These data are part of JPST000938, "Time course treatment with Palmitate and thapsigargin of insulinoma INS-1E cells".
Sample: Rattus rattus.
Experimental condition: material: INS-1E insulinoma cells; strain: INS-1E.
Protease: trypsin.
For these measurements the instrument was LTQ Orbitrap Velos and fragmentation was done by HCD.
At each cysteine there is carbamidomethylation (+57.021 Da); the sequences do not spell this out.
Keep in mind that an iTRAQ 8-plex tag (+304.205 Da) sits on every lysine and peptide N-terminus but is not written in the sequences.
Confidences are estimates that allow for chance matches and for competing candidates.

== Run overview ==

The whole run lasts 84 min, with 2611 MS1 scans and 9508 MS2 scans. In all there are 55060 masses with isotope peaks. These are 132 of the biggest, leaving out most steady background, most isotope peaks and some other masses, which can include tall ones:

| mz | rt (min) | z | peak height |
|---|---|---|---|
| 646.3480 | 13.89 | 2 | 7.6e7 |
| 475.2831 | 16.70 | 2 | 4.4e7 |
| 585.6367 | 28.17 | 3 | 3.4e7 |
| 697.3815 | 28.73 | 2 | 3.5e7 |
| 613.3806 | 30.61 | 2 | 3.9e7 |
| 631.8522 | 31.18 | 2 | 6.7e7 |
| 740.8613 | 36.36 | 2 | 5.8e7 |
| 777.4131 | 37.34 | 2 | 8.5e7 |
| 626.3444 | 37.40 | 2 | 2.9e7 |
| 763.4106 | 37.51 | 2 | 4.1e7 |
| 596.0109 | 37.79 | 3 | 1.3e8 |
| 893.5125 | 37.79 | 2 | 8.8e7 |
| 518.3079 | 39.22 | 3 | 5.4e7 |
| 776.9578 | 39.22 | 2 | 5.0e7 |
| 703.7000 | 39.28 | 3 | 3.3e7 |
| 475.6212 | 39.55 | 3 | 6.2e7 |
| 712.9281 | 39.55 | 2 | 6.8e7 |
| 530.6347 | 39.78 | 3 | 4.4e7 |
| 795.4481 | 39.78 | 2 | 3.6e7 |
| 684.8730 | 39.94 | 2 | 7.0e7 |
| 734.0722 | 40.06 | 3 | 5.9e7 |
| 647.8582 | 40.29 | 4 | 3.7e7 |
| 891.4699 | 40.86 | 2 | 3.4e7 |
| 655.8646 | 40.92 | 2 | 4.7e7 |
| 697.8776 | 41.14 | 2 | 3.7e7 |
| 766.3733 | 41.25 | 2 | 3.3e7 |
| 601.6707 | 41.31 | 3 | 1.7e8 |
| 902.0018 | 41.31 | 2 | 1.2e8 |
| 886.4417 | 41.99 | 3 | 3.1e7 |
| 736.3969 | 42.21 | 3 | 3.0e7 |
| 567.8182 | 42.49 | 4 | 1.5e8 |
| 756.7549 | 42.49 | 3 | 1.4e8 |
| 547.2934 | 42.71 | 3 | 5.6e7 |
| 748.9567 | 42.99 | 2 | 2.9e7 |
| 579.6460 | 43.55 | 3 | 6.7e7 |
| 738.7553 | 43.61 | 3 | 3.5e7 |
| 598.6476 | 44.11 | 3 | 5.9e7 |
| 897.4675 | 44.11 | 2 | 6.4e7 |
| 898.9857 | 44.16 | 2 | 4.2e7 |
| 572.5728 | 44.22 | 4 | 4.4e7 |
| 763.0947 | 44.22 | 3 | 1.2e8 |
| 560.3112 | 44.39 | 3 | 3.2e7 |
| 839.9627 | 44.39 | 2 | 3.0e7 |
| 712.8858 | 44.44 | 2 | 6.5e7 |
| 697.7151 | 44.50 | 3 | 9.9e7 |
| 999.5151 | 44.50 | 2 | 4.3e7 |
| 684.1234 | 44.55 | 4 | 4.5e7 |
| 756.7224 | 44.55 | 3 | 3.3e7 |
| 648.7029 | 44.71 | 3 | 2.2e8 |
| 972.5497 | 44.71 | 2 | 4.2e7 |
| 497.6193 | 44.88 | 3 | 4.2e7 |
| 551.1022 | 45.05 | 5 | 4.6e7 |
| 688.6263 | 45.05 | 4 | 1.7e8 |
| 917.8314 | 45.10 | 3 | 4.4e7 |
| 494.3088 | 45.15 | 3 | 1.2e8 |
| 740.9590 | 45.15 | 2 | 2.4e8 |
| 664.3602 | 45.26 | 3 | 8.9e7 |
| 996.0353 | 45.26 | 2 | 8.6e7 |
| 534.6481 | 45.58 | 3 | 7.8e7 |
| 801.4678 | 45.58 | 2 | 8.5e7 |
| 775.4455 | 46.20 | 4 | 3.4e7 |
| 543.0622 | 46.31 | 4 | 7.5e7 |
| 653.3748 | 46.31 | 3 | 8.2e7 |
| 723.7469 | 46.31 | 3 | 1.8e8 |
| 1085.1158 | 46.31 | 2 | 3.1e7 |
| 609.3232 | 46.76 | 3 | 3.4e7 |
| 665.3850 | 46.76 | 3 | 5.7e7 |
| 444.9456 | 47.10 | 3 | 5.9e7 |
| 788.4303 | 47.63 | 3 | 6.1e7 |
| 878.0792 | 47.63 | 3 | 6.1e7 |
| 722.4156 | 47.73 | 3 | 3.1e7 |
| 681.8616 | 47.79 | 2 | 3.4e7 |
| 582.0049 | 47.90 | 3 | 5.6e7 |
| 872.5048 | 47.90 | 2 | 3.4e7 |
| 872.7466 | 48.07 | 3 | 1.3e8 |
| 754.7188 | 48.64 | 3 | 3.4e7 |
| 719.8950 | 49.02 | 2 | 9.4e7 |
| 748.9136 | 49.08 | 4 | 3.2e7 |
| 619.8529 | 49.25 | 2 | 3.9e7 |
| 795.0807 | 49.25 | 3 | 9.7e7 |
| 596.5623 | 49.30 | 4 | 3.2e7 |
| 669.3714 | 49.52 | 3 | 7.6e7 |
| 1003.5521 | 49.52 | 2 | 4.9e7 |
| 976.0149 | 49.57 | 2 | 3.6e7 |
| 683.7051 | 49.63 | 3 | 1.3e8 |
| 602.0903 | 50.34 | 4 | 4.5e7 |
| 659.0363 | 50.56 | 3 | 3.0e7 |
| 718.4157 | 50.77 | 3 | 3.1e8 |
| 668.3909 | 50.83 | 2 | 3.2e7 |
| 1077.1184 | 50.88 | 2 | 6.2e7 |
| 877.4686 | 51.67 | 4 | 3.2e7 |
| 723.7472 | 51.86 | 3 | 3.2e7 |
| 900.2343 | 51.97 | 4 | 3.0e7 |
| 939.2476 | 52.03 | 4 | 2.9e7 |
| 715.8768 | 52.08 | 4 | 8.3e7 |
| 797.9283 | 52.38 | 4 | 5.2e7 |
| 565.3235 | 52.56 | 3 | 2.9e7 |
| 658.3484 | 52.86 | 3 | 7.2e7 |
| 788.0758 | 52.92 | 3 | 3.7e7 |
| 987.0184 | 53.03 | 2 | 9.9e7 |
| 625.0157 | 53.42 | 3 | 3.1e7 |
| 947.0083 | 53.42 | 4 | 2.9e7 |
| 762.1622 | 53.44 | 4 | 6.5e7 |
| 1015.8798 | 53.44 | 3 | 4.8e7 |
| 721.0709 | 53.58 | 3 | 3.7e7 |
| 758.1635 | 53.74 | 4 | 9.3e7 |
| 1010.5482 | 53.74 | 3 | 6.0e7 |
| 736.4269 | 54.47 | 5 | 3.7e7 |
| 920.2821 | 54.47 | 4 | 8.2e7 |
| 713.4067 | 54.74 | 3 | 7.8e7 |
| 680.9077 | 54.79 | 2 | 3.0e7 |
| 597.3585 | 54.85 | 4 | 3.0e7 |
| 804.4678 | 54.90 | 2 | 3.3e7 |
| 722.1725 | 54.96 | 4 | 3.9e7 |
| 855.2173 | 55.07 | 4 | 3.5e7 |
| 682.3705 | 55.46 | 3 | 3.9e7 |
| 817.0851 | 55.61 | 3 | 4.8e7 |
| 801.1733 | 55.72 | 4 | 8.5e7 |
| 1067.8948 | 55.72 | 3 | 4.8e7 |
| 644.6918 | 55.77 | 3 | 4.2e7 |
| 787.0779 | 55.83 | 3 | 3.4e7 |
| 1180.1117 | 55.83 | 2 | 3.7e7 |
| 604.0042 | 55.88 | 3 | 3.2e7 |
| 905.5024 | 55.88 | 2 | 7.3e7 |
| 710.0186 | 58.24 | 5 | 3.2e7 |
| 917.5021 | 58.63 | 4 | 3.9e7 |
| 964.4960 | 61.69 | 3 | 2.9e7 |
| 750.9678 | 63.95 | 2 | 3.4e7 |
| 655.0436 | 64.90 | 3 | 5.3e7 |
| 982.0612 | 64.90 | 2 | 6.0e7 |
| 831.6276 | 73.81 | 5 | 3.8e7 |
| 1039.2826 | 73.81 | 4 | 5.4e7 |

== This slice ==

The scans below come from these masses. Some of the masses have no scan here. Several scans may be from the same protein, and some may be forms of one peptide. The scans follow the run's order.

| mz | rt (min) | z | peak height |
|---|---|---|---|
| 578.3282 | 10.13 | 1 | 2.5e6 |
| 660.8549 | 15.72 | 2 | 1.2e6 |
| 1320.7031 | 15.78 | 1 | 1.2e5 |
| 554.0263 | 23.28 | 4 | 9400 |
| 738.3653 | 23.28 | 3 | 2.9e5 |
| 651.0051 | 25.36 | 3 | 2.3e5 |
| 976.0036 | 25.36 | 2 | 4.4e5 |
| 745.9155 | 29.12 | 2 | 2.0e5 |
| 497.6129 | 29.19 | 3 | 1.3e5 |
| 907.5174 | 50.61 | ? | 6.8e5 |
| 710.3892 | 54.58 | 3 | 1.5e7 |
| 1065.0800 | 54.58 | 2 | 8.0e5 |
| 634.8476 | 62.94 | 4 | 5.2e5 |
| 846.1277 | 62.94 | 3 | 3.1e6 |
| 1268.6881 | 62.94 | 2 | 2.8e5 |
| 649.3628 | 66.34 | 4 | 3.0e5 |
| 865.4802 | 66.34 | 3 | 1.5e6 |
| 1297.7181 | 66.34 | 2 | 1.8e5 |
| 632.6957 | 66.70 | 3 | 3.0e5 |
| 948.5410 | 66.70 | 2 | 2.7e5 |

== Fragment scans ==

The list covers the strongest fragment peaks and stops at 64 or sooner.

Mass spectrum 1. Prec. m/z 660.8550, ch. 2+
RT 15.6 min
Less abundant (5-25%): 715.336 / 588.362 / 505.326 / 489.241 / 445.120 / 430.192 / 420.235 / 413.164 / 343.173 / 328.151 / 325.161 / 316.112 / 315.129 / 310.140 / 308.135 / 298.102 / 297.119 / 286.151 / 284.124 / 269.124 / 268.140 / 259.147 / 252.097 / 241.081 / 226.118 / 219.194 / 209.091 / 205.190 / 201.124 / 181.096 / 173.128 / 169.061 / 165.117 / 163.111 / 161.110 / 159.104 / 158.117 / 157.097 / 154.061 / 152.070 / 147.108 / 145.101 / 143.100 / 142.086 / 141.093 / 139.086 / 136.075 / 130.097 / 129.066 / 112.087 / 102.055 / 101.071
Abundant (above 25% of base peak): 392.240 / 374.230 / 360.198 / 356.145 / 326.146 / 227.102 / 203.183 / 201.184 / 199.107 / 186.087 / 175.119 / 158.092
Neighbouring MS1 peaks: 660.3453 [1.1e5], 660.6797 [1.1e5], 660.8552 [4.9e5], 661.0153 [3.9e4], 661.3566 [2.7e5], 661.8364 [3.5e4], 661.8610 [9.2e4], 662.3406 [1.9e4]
Peptide call: SLTPEEGQR
ID confidence: 99%
Labelled peaks:
  175.12 y1
  360.20 y3
  489.24 y4
  715.34 y6
  392.24 b1
  505.33 b2
  158.09 y1-NH3
  286.15 y2-NH3
  343.17 y3-NH3
  588.36 b3-H2O
  297.12 int. EGQ-H2O
  298.10 int. EEG-H2O
  310.14 int. TPE-H2O
  315.13 int. EGQ
  316.11 int. EEG
  328.15 int. TPE
  356.15 int. PEE
  413.16 int. PEEG
  101.07 immonium Q
  102.06 immonium E
  112.09 immonium R-NH3

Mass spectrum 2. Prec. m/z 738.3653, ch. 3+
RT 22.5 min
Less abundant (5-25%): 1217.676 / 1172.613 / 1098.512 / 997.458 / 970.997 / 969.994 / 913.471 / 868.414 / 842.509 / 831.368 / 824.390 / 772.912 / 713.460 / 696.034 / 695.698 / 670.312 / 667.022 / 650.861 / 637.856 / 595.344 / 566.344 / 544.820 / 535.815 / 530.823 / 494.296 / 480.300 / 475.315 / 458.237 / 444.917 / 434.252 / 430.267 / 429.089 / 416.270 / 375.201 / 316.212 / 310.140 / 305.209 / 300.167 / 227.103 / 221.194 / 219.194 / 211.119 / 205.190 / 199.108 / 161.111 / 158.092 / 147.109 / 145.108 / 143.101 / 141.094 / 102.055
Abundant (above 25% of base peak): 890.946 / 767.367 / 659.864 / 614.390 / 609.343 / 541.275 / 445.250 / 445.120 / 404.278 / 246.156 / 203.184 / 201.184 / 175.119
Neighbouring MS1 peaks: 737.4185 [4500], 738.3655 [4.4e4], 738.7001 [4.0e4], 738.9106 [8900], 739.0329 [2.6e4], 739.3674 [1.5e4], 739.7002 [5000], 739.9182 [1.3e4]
Peptide call: VARVEQTETPEM[Oxidation]M[Oxidation]EAR
ID confidence: 99%
Labelled peaks:
  175.12 y1
  246.16 y2
  375.20 y3
  404.28 b1
  475.32 b2
  316.21 b3 2+
  430.27 b5 2+
  494.30 b6 2+
  544.82 b7 2+
  1217.68 b8
  609.34 b8 2+
  659.86 b9 2+
  772.91 b11 2+
  158.09 y1-NH3
  458.24 y4-CH4SO
  831.37 y7-CH4SO
  614.39 b3-NH3
  713.46 b4-NH3
  842.51 b5-NH3
  535.82 b7-H2O 2+
  650.86 b9-H2O 2+
  102.06 immonium E
  305.21 cleaved tag

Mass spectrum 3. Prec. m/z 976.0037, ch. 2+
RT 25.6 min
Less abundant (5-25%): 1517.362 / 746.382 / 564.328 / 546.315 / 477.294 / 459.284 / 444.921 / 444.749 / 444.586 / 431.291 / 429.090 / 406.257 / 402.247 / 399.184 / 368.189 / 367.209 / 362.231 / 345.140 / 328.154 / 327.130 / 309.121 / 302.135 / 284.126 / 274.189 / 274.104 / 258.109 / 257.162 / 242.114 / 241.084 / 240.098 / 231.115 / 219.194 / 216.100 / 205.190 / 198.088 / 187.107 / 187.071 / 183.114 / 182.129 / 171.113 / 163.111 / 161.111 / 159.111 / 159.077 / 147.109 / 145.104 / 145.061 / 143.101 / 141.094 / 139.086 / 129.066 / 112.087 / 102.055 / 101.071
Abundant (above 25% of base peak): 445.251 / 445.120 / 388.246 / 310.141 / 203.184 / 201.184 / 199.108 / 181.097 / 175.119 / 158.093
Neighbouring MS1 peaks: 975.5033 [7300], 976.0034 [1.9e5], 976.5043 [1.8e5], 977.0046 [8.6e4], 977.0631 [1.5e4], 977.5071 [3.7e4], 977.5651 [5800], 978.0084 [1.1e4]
Peptide call: TASVSGAPTEASGEQVR
ID confidence: 90%
Labelled peaks:
  175.12 y1
  274.19 y2
  402.25 y3
  746.38 y7
  406.26 b1
  477.29 b2
  564.33 b3
  158.09 y1-NH3
  257.16 y2-NH3
  459.28 b2-H2O
  546.32 b3-H2O
  101.07 immonium Q
  102.06 immonium E
  112.09 immonium R-NH3

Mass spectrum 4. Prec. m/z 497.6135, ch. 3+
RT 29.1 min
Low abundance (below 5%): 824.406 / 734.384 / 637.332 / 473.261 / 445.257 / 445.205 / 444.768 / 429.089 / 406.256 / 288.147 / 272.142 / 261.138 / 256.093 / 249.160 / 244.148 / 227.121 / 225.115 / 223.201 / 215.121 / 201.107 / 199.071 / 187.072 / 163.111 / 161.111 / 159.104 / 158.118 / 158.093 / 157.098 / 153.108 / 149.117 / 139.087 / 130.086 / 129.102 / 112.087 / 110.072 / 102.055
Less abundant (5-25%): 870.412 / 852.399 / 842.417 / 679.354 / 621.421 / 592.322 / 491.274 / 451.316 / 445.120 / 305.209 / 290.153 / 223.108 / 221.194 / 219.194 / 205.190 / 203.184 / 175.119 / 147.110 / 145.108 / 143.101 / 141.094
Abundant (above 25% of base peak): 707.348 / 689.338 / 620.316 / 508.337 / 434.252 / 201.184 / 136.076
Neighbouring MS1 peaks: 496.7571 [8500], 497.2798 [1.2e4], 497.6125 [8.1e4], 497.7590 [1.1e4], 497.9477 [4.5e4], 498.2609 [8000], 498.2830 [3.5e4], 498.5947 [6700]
Peptide call: EGESYIGK
ID confidence: 99%
Labelled peaks:
  451.32 y1
  508.34 y2
  621.42 y3
  434.25 b1
  491.27 b2
  620.32 b3
  707.35 b4
  870.41 b5
  473.26 b2-H2O
  689.34 b4-H2O
  852.40 b5-H2O
  406.26 a1
  592.32 a3
  679.35 a4
  842.42 a5
  187.07 int. GE
  102.06 immonium E
  136.08 immonium Y
  305.21 cleaved tag

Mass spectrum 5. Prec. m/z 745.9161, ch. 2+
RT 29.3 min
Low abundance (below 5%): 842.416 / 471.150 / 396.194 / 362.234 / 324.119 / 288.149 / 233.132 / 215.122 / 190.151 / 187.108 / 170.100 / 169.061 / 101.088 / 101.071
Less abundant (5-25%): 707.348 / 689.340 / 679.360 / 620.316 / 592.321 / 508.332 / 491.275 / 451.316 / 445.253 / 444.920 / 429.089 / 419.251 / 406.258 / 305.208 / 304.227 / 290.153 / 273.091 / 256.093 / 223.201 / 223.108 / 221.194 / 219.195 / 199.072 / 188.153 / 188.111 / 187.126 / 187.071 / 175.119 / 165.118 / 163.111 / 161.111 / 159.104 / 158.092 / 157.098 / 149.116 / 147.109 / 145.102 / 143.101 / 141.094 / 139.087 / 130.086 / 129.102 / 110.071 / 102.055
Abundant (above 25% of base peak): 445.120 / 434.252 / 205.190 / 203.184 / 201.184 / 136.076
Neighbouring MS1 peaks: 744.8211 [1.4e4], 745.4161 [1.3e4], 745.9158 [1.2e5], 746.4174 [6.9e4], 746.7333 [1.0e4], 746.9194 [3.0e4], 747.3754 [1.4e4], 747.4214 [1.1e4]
Same neutral mass as scan 4, at another charge and at about the same time. Recurring here: that scan's b1, b2, b3, b4, y1 and y2.
Peptide call: EGESYIGK
ID confidence: 99%
Labelled peaks:
  451.32 y1
  508.33 y2
  434.25 b1
  491.28 b2
  620.32 b3
  707.35 b4
  689.34 b4-H2O
  406.26 a1
  592.32 a3
  679.36 a4
  102.06 immonium E
  136.08 immonium Y
  305.21 cleaved tag

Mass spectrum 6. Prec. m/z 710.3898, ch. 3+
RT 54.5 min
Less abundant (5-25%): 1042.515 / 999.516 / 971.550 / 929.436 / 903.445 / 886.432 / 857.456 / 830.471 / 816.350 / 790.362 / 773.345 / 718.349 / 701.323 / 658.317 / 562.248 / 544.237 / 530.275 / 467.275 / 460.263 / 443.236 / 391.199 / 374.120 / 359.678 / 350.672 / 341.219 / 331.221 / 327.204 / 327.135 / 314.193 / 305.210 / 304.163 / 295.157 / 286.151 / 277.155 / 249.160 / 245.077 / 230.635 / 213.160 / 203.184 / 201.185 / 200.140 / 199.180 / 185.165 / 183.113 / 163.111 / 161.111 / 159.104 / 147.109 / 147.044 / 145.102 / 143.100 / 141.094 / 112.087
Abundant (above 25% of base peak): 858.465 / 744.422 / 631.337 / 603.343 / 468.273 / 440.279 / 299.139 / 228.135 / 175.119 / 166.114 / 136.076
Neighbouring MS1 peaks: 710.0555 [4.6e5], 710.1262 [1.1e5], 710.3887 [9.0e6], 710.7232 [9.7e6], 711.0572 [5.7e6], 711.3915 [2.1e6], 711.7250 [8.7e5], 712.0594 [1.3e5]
Peptide call: YYLNLVLIDEEERR
ID confidence: 99%
Labelled peaks:
  175.12 y1
  331.22 y2
  166.11 y2 2+
  460.26 y3
  230.64 y3 2+
  295.16 y4 2+
  718.35 y5
  359.68 y5 2+
  530.28 y8 2+
  468.27 b1
  631.34 b2
  744.42 b3
  858.47 b4
  971.55 b5
  314.19 y2-NH3
  443.24 y3-NH3
  286.15 y4-H2O 2+
  701.32 y5-NH3
  350.67 y5-H2O 2+
  816.35 y6-NH3
  929.44 y7-NH3
  1042.52 y8-NH3
  440.28 a1
  603.34 a2
  830.47 a4
  185.17 int. LV-CO
  200.14 int. LN-CO
  213.16 int. LV
  228.14 int. LN
  245.08 int. DE
  249.16 int. YL-CO
  277.16 int. YL
  327.20 int. NLV
  341.22 int. LNL
  374.12 int. DEE
  391.20 int. YLN
  544.24 int. EEER
  112.09 immonium R-NH3
  136.08 immonium Y
  305.21 cleaved tag

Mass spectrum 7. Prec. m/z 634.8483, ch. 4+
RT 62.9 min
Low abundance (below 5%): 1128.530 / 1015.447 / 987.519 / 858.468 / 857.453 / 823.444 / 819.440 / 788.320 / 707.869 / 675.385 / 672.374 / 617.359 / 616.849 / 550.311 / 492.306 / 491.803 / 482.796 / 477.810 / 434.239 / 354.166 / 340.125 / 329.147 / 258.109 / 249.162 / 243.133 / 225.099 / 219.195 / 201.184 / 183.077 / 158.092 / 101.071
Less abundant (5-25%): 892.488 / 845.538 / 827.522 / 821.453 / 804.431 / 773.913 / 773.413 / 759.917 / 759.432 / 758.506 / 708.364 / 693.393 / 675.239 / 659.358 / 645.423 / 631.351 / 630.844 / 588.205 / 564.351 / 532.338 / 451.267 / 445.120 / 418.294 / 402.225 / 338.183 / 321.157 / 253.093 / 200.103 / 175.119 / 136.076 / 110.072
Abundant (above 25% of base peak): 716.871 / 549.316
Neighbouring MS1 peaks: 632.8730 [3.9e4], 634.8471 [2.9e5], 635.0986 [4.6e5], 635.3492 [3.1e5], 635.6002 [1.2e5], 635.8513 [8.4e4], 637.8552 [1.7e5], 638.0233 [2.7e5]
Peptide call: INLLSHDYGDIVAQELLYR
ID confidence: 99%
Labelled peaks:
  175.12 y1
  338.18 y2
  451.27 y3
  564.35 y4
  693.39 y5
  821.45 y6
  892.49 y7
  418.29 b1
  532.34 b2
  645.42 b3
  758.51 b4
  845.54 b5
  491.80 b6 2+
  549.32 b7 2+
  630.84 b8 2+
  659.36 b9 2+
  716.87 b10 2+
  773.41 b11 2+
  858.47 b13 2+
  158.09 y1-NH3
  321.16 y2-NH3
  434.24 y3-NH3
  675.39 y5-H2O
  804.43 y6-NH3
  402.23 y6-H2O 2+
  827.52 b5-H2O
  482.80 b6-H2O 2+
  707.87 b10-H2O 2+
  708.36 b10-NH3 2+
  200.10 int. AQ
  225.10 int. SH
  243.13 int. EL
  253.09 int. HD
  258.11 int. QE
  329.15 int. AQE
  340.13 int. SHD
  101.07 immonium Q
  110.07 immonium H
  136.08 immonium Y
  492.31 b6 2+ isotope
  631.35 b8 2+ isotope
  773.91 b11 2+ isotope

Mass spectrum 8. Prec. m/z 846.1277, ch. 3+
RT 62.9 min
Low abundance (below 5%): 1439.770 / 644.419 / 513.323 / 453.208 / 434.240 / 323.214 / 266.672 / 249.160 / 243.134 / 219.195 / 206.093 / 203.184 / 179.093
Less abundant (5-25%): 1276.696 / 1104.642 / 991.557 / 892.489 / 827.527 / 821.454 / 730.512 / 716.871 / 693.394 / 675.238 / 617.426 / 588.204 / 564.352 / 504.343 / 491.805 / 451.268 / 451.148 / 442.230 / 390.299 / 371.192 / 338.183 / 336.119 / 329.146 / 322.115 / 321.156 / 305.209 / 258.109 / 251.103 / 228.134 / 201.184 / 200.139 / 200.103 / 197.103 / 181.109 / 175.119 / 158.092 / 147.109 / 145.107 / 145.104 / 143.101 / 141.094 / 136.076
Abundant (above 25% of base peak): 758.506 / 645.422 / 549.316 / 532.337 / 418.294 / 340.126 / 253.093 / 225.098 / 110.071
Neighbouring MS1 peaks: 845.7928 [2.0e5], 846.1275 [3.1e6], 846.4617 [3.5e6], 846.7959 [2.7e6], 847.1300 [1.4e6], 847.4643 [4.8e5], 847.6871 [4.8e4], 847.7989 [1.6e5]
The same neutral mass as scan 7, in a different charge state and at about the same time. Recurring here: that scan's b10 2+, y1, y2, y3, y4, y5, y6 and y7.
Peptide call: INLLSHDYGDIVAQELLYR
ID confidence: 99%
Labelled peaks:
  175.12 y1
  338.18 y2
  451.27 y3
  564.35 y4
  693.39 y5
  821.45 y6
  892.49 y7
  991.56 y8
  1104.64 y9
  1276.70 y11
  1439.77 y12
  418.29 b1
  532.34 b2
  645.42 b3
  758.51 b4
  491.81 b6 2+
  549.32 b7 2+
  716.87 b10 2+
  158.09 y1-NH3
  321.16 y2-NH3
  434.24 y3-NH3
  827.53 b5-H2O
  390.30 a1
  504.34 a2
  617.43 a3
  730.51 a4
  197.10 int. SH-CO
  200.10 int. AQ
  200.14 int. NL-CO
  225.10 int. SH
  228.13 int. NL
  243.13 int. EL
  253.09 int. HD
  258.11 int. QE
  322.12 int. SHD-H2O
  329.15 int. AQE
  336.12 int. DYG
  340.13 int. SHD
  371.19 int. QEL
  442.23 int. AQEL
  451.15 int. DYGD
  453.21 int. LSHD
  110.07 immonium H
  136.08 immonium Y
  305.21 cleaved tag

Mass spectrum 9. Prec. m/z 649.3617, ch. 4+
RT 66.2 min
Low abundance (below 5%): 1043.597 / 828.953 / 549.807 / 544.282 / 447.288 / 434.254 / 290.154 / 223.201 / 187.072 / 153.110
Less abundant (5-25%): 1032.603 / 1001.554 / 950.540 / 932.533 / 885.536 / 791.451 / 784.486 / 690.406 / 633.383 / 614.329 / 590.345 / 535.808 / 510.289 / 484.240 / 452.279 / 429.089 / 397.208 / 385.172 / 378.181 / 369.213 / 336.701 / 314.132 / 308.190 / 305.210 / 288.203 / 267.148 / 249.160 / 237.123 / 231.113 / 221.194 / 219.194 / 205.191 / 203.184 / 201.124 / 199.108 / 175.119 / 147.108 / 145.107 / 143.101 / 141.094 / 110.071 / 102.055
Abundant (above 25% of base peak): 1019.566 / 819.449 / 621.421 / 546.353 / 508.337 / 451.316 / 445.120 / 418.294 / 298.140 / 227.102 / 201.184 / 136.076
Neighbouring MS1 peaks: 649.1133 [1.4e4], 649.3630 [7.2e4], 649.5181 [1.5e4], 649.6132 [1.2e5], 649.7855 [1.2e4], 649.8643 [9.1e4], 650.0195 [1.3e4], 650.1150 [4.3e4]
Peptide call: LQSGELSPEAVFFTYLGK
ID confidence: 99%
Labelled peaks:
  451.32 y1
  508.34 y2
  621.42 y3
  784.49 y4
  885.54 y5
  1032.60 y6
  590.35 y7 2+
  418.29 b1
  546.35 b2
  633.38 b3
  690.41 b4
  819.45 b5
  932.53 b6
  1019.57 b7
  1001.55 b7-H2O
  791.45 a5
  187.07 int. GE
  199.11 int. PE-CO
  201.12 int. LS
  227.10 int. PE
  298.14 int. PEA
  314.13 int. SPE
  385.17 int. SPEA
  397.21 int. PEAV
  544.28 int. PEAVF
  102.06 immonium E
  136.08 immonium Y
  305.21 cleaved tag

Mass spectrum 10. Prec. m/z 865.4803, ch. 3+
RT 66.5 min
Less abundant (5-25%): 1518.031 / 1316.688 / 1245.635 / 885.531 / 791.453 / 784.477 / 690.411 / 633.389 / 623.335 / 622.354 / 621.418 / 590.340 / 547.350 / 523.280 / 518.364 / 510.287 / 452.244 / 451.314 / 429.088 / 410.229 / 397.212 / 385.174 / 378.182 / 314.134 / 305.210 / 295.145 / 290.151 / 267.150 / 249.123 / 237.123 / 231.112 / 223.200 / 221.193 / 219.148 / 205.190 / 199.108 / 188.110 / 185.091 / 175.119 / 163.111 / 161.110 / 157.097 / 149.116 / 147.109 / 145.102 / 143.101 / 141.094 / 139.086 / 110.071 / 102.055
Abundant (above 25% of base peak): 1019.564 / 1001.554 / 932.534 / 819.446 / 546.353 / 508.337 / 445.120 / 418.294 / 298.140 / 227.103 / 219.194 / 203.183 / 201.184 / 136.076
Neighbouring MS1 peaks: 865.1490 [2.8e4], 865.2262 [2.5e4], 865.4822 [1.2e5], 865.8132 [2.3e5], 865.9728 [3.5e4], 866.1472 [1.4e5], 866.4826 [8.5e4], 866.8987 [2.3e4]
The same neutral mass as scan 9, in a different charge state and at about the same time. The peaks in common include scan 9's b6, b7, y1, y2, y3, y4, y5 and y7 2+.
Peptide call: LQSGELSPEAVFFTYLGK
ID confidence: 99%
Labelled peaks:
  451.31 y1
  508.34 y2
  621.42 y3
  784.48 y4
  885.53 y5
  590.34 y7 2+
  418.29 b1
  546.35 b2
  633.39 b3
  690.41 b4
  819.45 b5
  932.53 b6
  1019.56 b7
  1245.64 b9
  1316.69 b10
  1001.55 b7-H2O
  518.36 a2
  791.45 a5
  298.14 int. PEA
  314.13 int. SPE
  385.17 int. SPEA
  397.21 int. PEAV
  102.06 immonium E
  136.08 immonium Y
  305.21 cleaved tag
  547.35 b2 isotope

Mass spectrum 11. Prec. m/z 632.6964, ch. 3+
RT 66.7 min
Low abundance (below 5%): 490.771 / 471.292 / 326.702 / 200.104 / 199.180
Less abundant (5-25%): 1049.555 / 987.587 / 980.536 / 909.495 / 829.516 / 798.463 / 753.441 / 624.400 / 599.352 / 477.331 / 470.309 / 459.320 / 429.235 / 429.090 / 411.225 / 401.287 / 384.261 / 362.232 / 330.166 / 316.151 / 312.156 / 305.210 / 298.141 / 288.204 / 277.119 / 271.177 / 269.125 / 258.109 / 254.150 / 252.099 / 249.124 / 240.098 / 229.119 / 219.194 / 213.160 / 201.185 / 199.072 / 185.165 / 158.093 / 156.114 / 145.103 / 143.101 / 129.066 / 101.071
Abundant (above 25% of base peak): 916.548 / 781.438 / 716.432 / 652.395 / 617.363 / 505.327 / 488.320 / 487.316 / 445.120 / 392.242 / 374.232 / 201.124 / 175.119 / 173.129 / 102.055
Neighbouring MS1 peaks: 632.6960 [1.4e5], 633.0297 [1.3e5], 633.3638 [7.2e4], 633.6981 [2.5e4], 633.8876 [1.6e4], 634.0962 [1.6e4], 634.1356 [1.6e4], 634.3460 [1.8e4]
Peptide call: SIFEQASIVESLLR
ID confidence: 99%
Labelled peaks:
  175.12 y1
  288.20 y2
  401.29 y3
  488.32 y4
  617.36 y5
  716.43 y6
  829.52 y7
  916.55 y8
  987.59 y9
  392.24 b1
  505.33 b2
  652.40 b3
  781.44 b4
  909.50 b5
  980.54 b6
  158.09 y1-NH3
  271.18 y2-NH3
  384.26 y3-NH3
  470.31 y4-H2O
  471.29 y4-NH3
  599.35 y5-H2O
  487.32 b2-H2O
  1049.56 b7-H2O
  477.33 a2
  624.40 a3
  753.44 a4
  173.13 int. SI-CO
  185.17 int. IV-CO
  200.10 int. QA
  201.12 int. SI
  213.16 int. IV
  229.12 int. VE
  240.10 int. EQ-H2O
  249.12 int. FE-CO
  258.11 int. EQ
  277.12 int. FE
  298.14 int. VES-H2O
  312.16 int. ESL-H2O
  316.15 int. VES
  330.17 int. ESL
  429.24 int. SIVE
  101.07 immonium Q
  102.06 immonium E
  305.21 cleaved tag

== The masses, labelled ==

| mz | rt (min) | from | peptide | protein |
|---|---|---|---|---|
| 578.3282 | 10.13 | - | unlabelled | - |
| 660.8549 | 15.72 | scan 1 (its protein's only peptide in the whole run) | SLTPEEGQR | Stat2 (rests on one peptide) |
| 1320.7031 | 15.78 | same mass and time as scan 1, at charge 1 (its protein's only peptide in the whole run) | SLTPEEGQR | Stat2 (rests on one peptide) |
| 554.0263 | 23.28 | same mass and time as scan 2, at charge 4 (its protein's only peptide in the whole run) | VARVEQTETPEM[Oxidation]M[Oxidation]EAR | Msh6 (rests on one peptide) |
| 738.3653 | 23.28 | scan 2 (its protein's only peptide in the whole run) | VARVEQTETPEM[Oxidation]M[Oxidation]EAR | Msh6 (rests on one peptide) |
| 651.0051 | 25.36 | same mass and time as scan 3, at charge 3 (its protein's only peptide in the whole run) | TASVSGAPTEASGEQVR | Cep170b (rests on one peptide) |
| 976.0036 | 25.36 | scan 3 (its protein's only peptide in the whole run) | TASVSGAPTEASGEQVR | Cep170b (rests on one peptide) |
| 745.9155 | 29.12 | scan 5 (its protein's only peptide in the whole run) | EGESYIGK | Tulp3 (rests on one peptide) |
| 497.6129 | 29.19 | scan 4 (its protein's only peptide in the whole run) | EGESYIGK | Tulp3 (rests on one peptide) |
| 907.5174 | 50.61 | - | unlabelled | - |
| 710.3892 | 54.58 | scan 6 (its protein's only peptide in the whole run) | YYLNLVLIDEEERR | Vps26b (rests on one peptide) |
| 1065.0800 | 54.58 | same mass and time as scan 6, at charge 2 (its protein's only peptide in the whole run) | YYLNLVLIDEEERR | Vps26b (rests on one peptide) |
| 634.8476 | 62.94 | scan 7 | INLLSHDYGDIVAQELLYR | Mest |
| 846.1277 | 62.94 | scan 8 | INLLSHDYGDIVAQELLYR | Mest |
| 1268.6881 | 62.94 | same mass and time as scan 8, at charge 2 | INLLSHDYGDIVAQELLYR | Mest |
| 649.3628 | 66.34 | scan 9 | LQSGELSPEAVFFTYLGK | Faah |
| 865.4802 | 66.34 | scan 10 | LQSGELSPEAVFFTYLGK | Faah |
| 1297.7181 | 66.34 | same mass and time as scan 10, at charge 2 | LQSGELSPEAVFFTYLGK | Faah |
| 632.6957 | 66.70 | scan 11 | SIFEQASIVESLLR | Mest |
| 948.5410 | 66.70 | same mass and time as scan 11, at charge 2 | SIFEQASIVESLLR | Mest |

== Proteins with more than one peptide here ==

- Scans 7, 8 and 11: 2 peptides of Mesoderm-specific transcript homolog protein (Mest, Q6P5P5, Rattus norvegicus). These scans cover residues 119-132 and 141-159 of its 335 residues.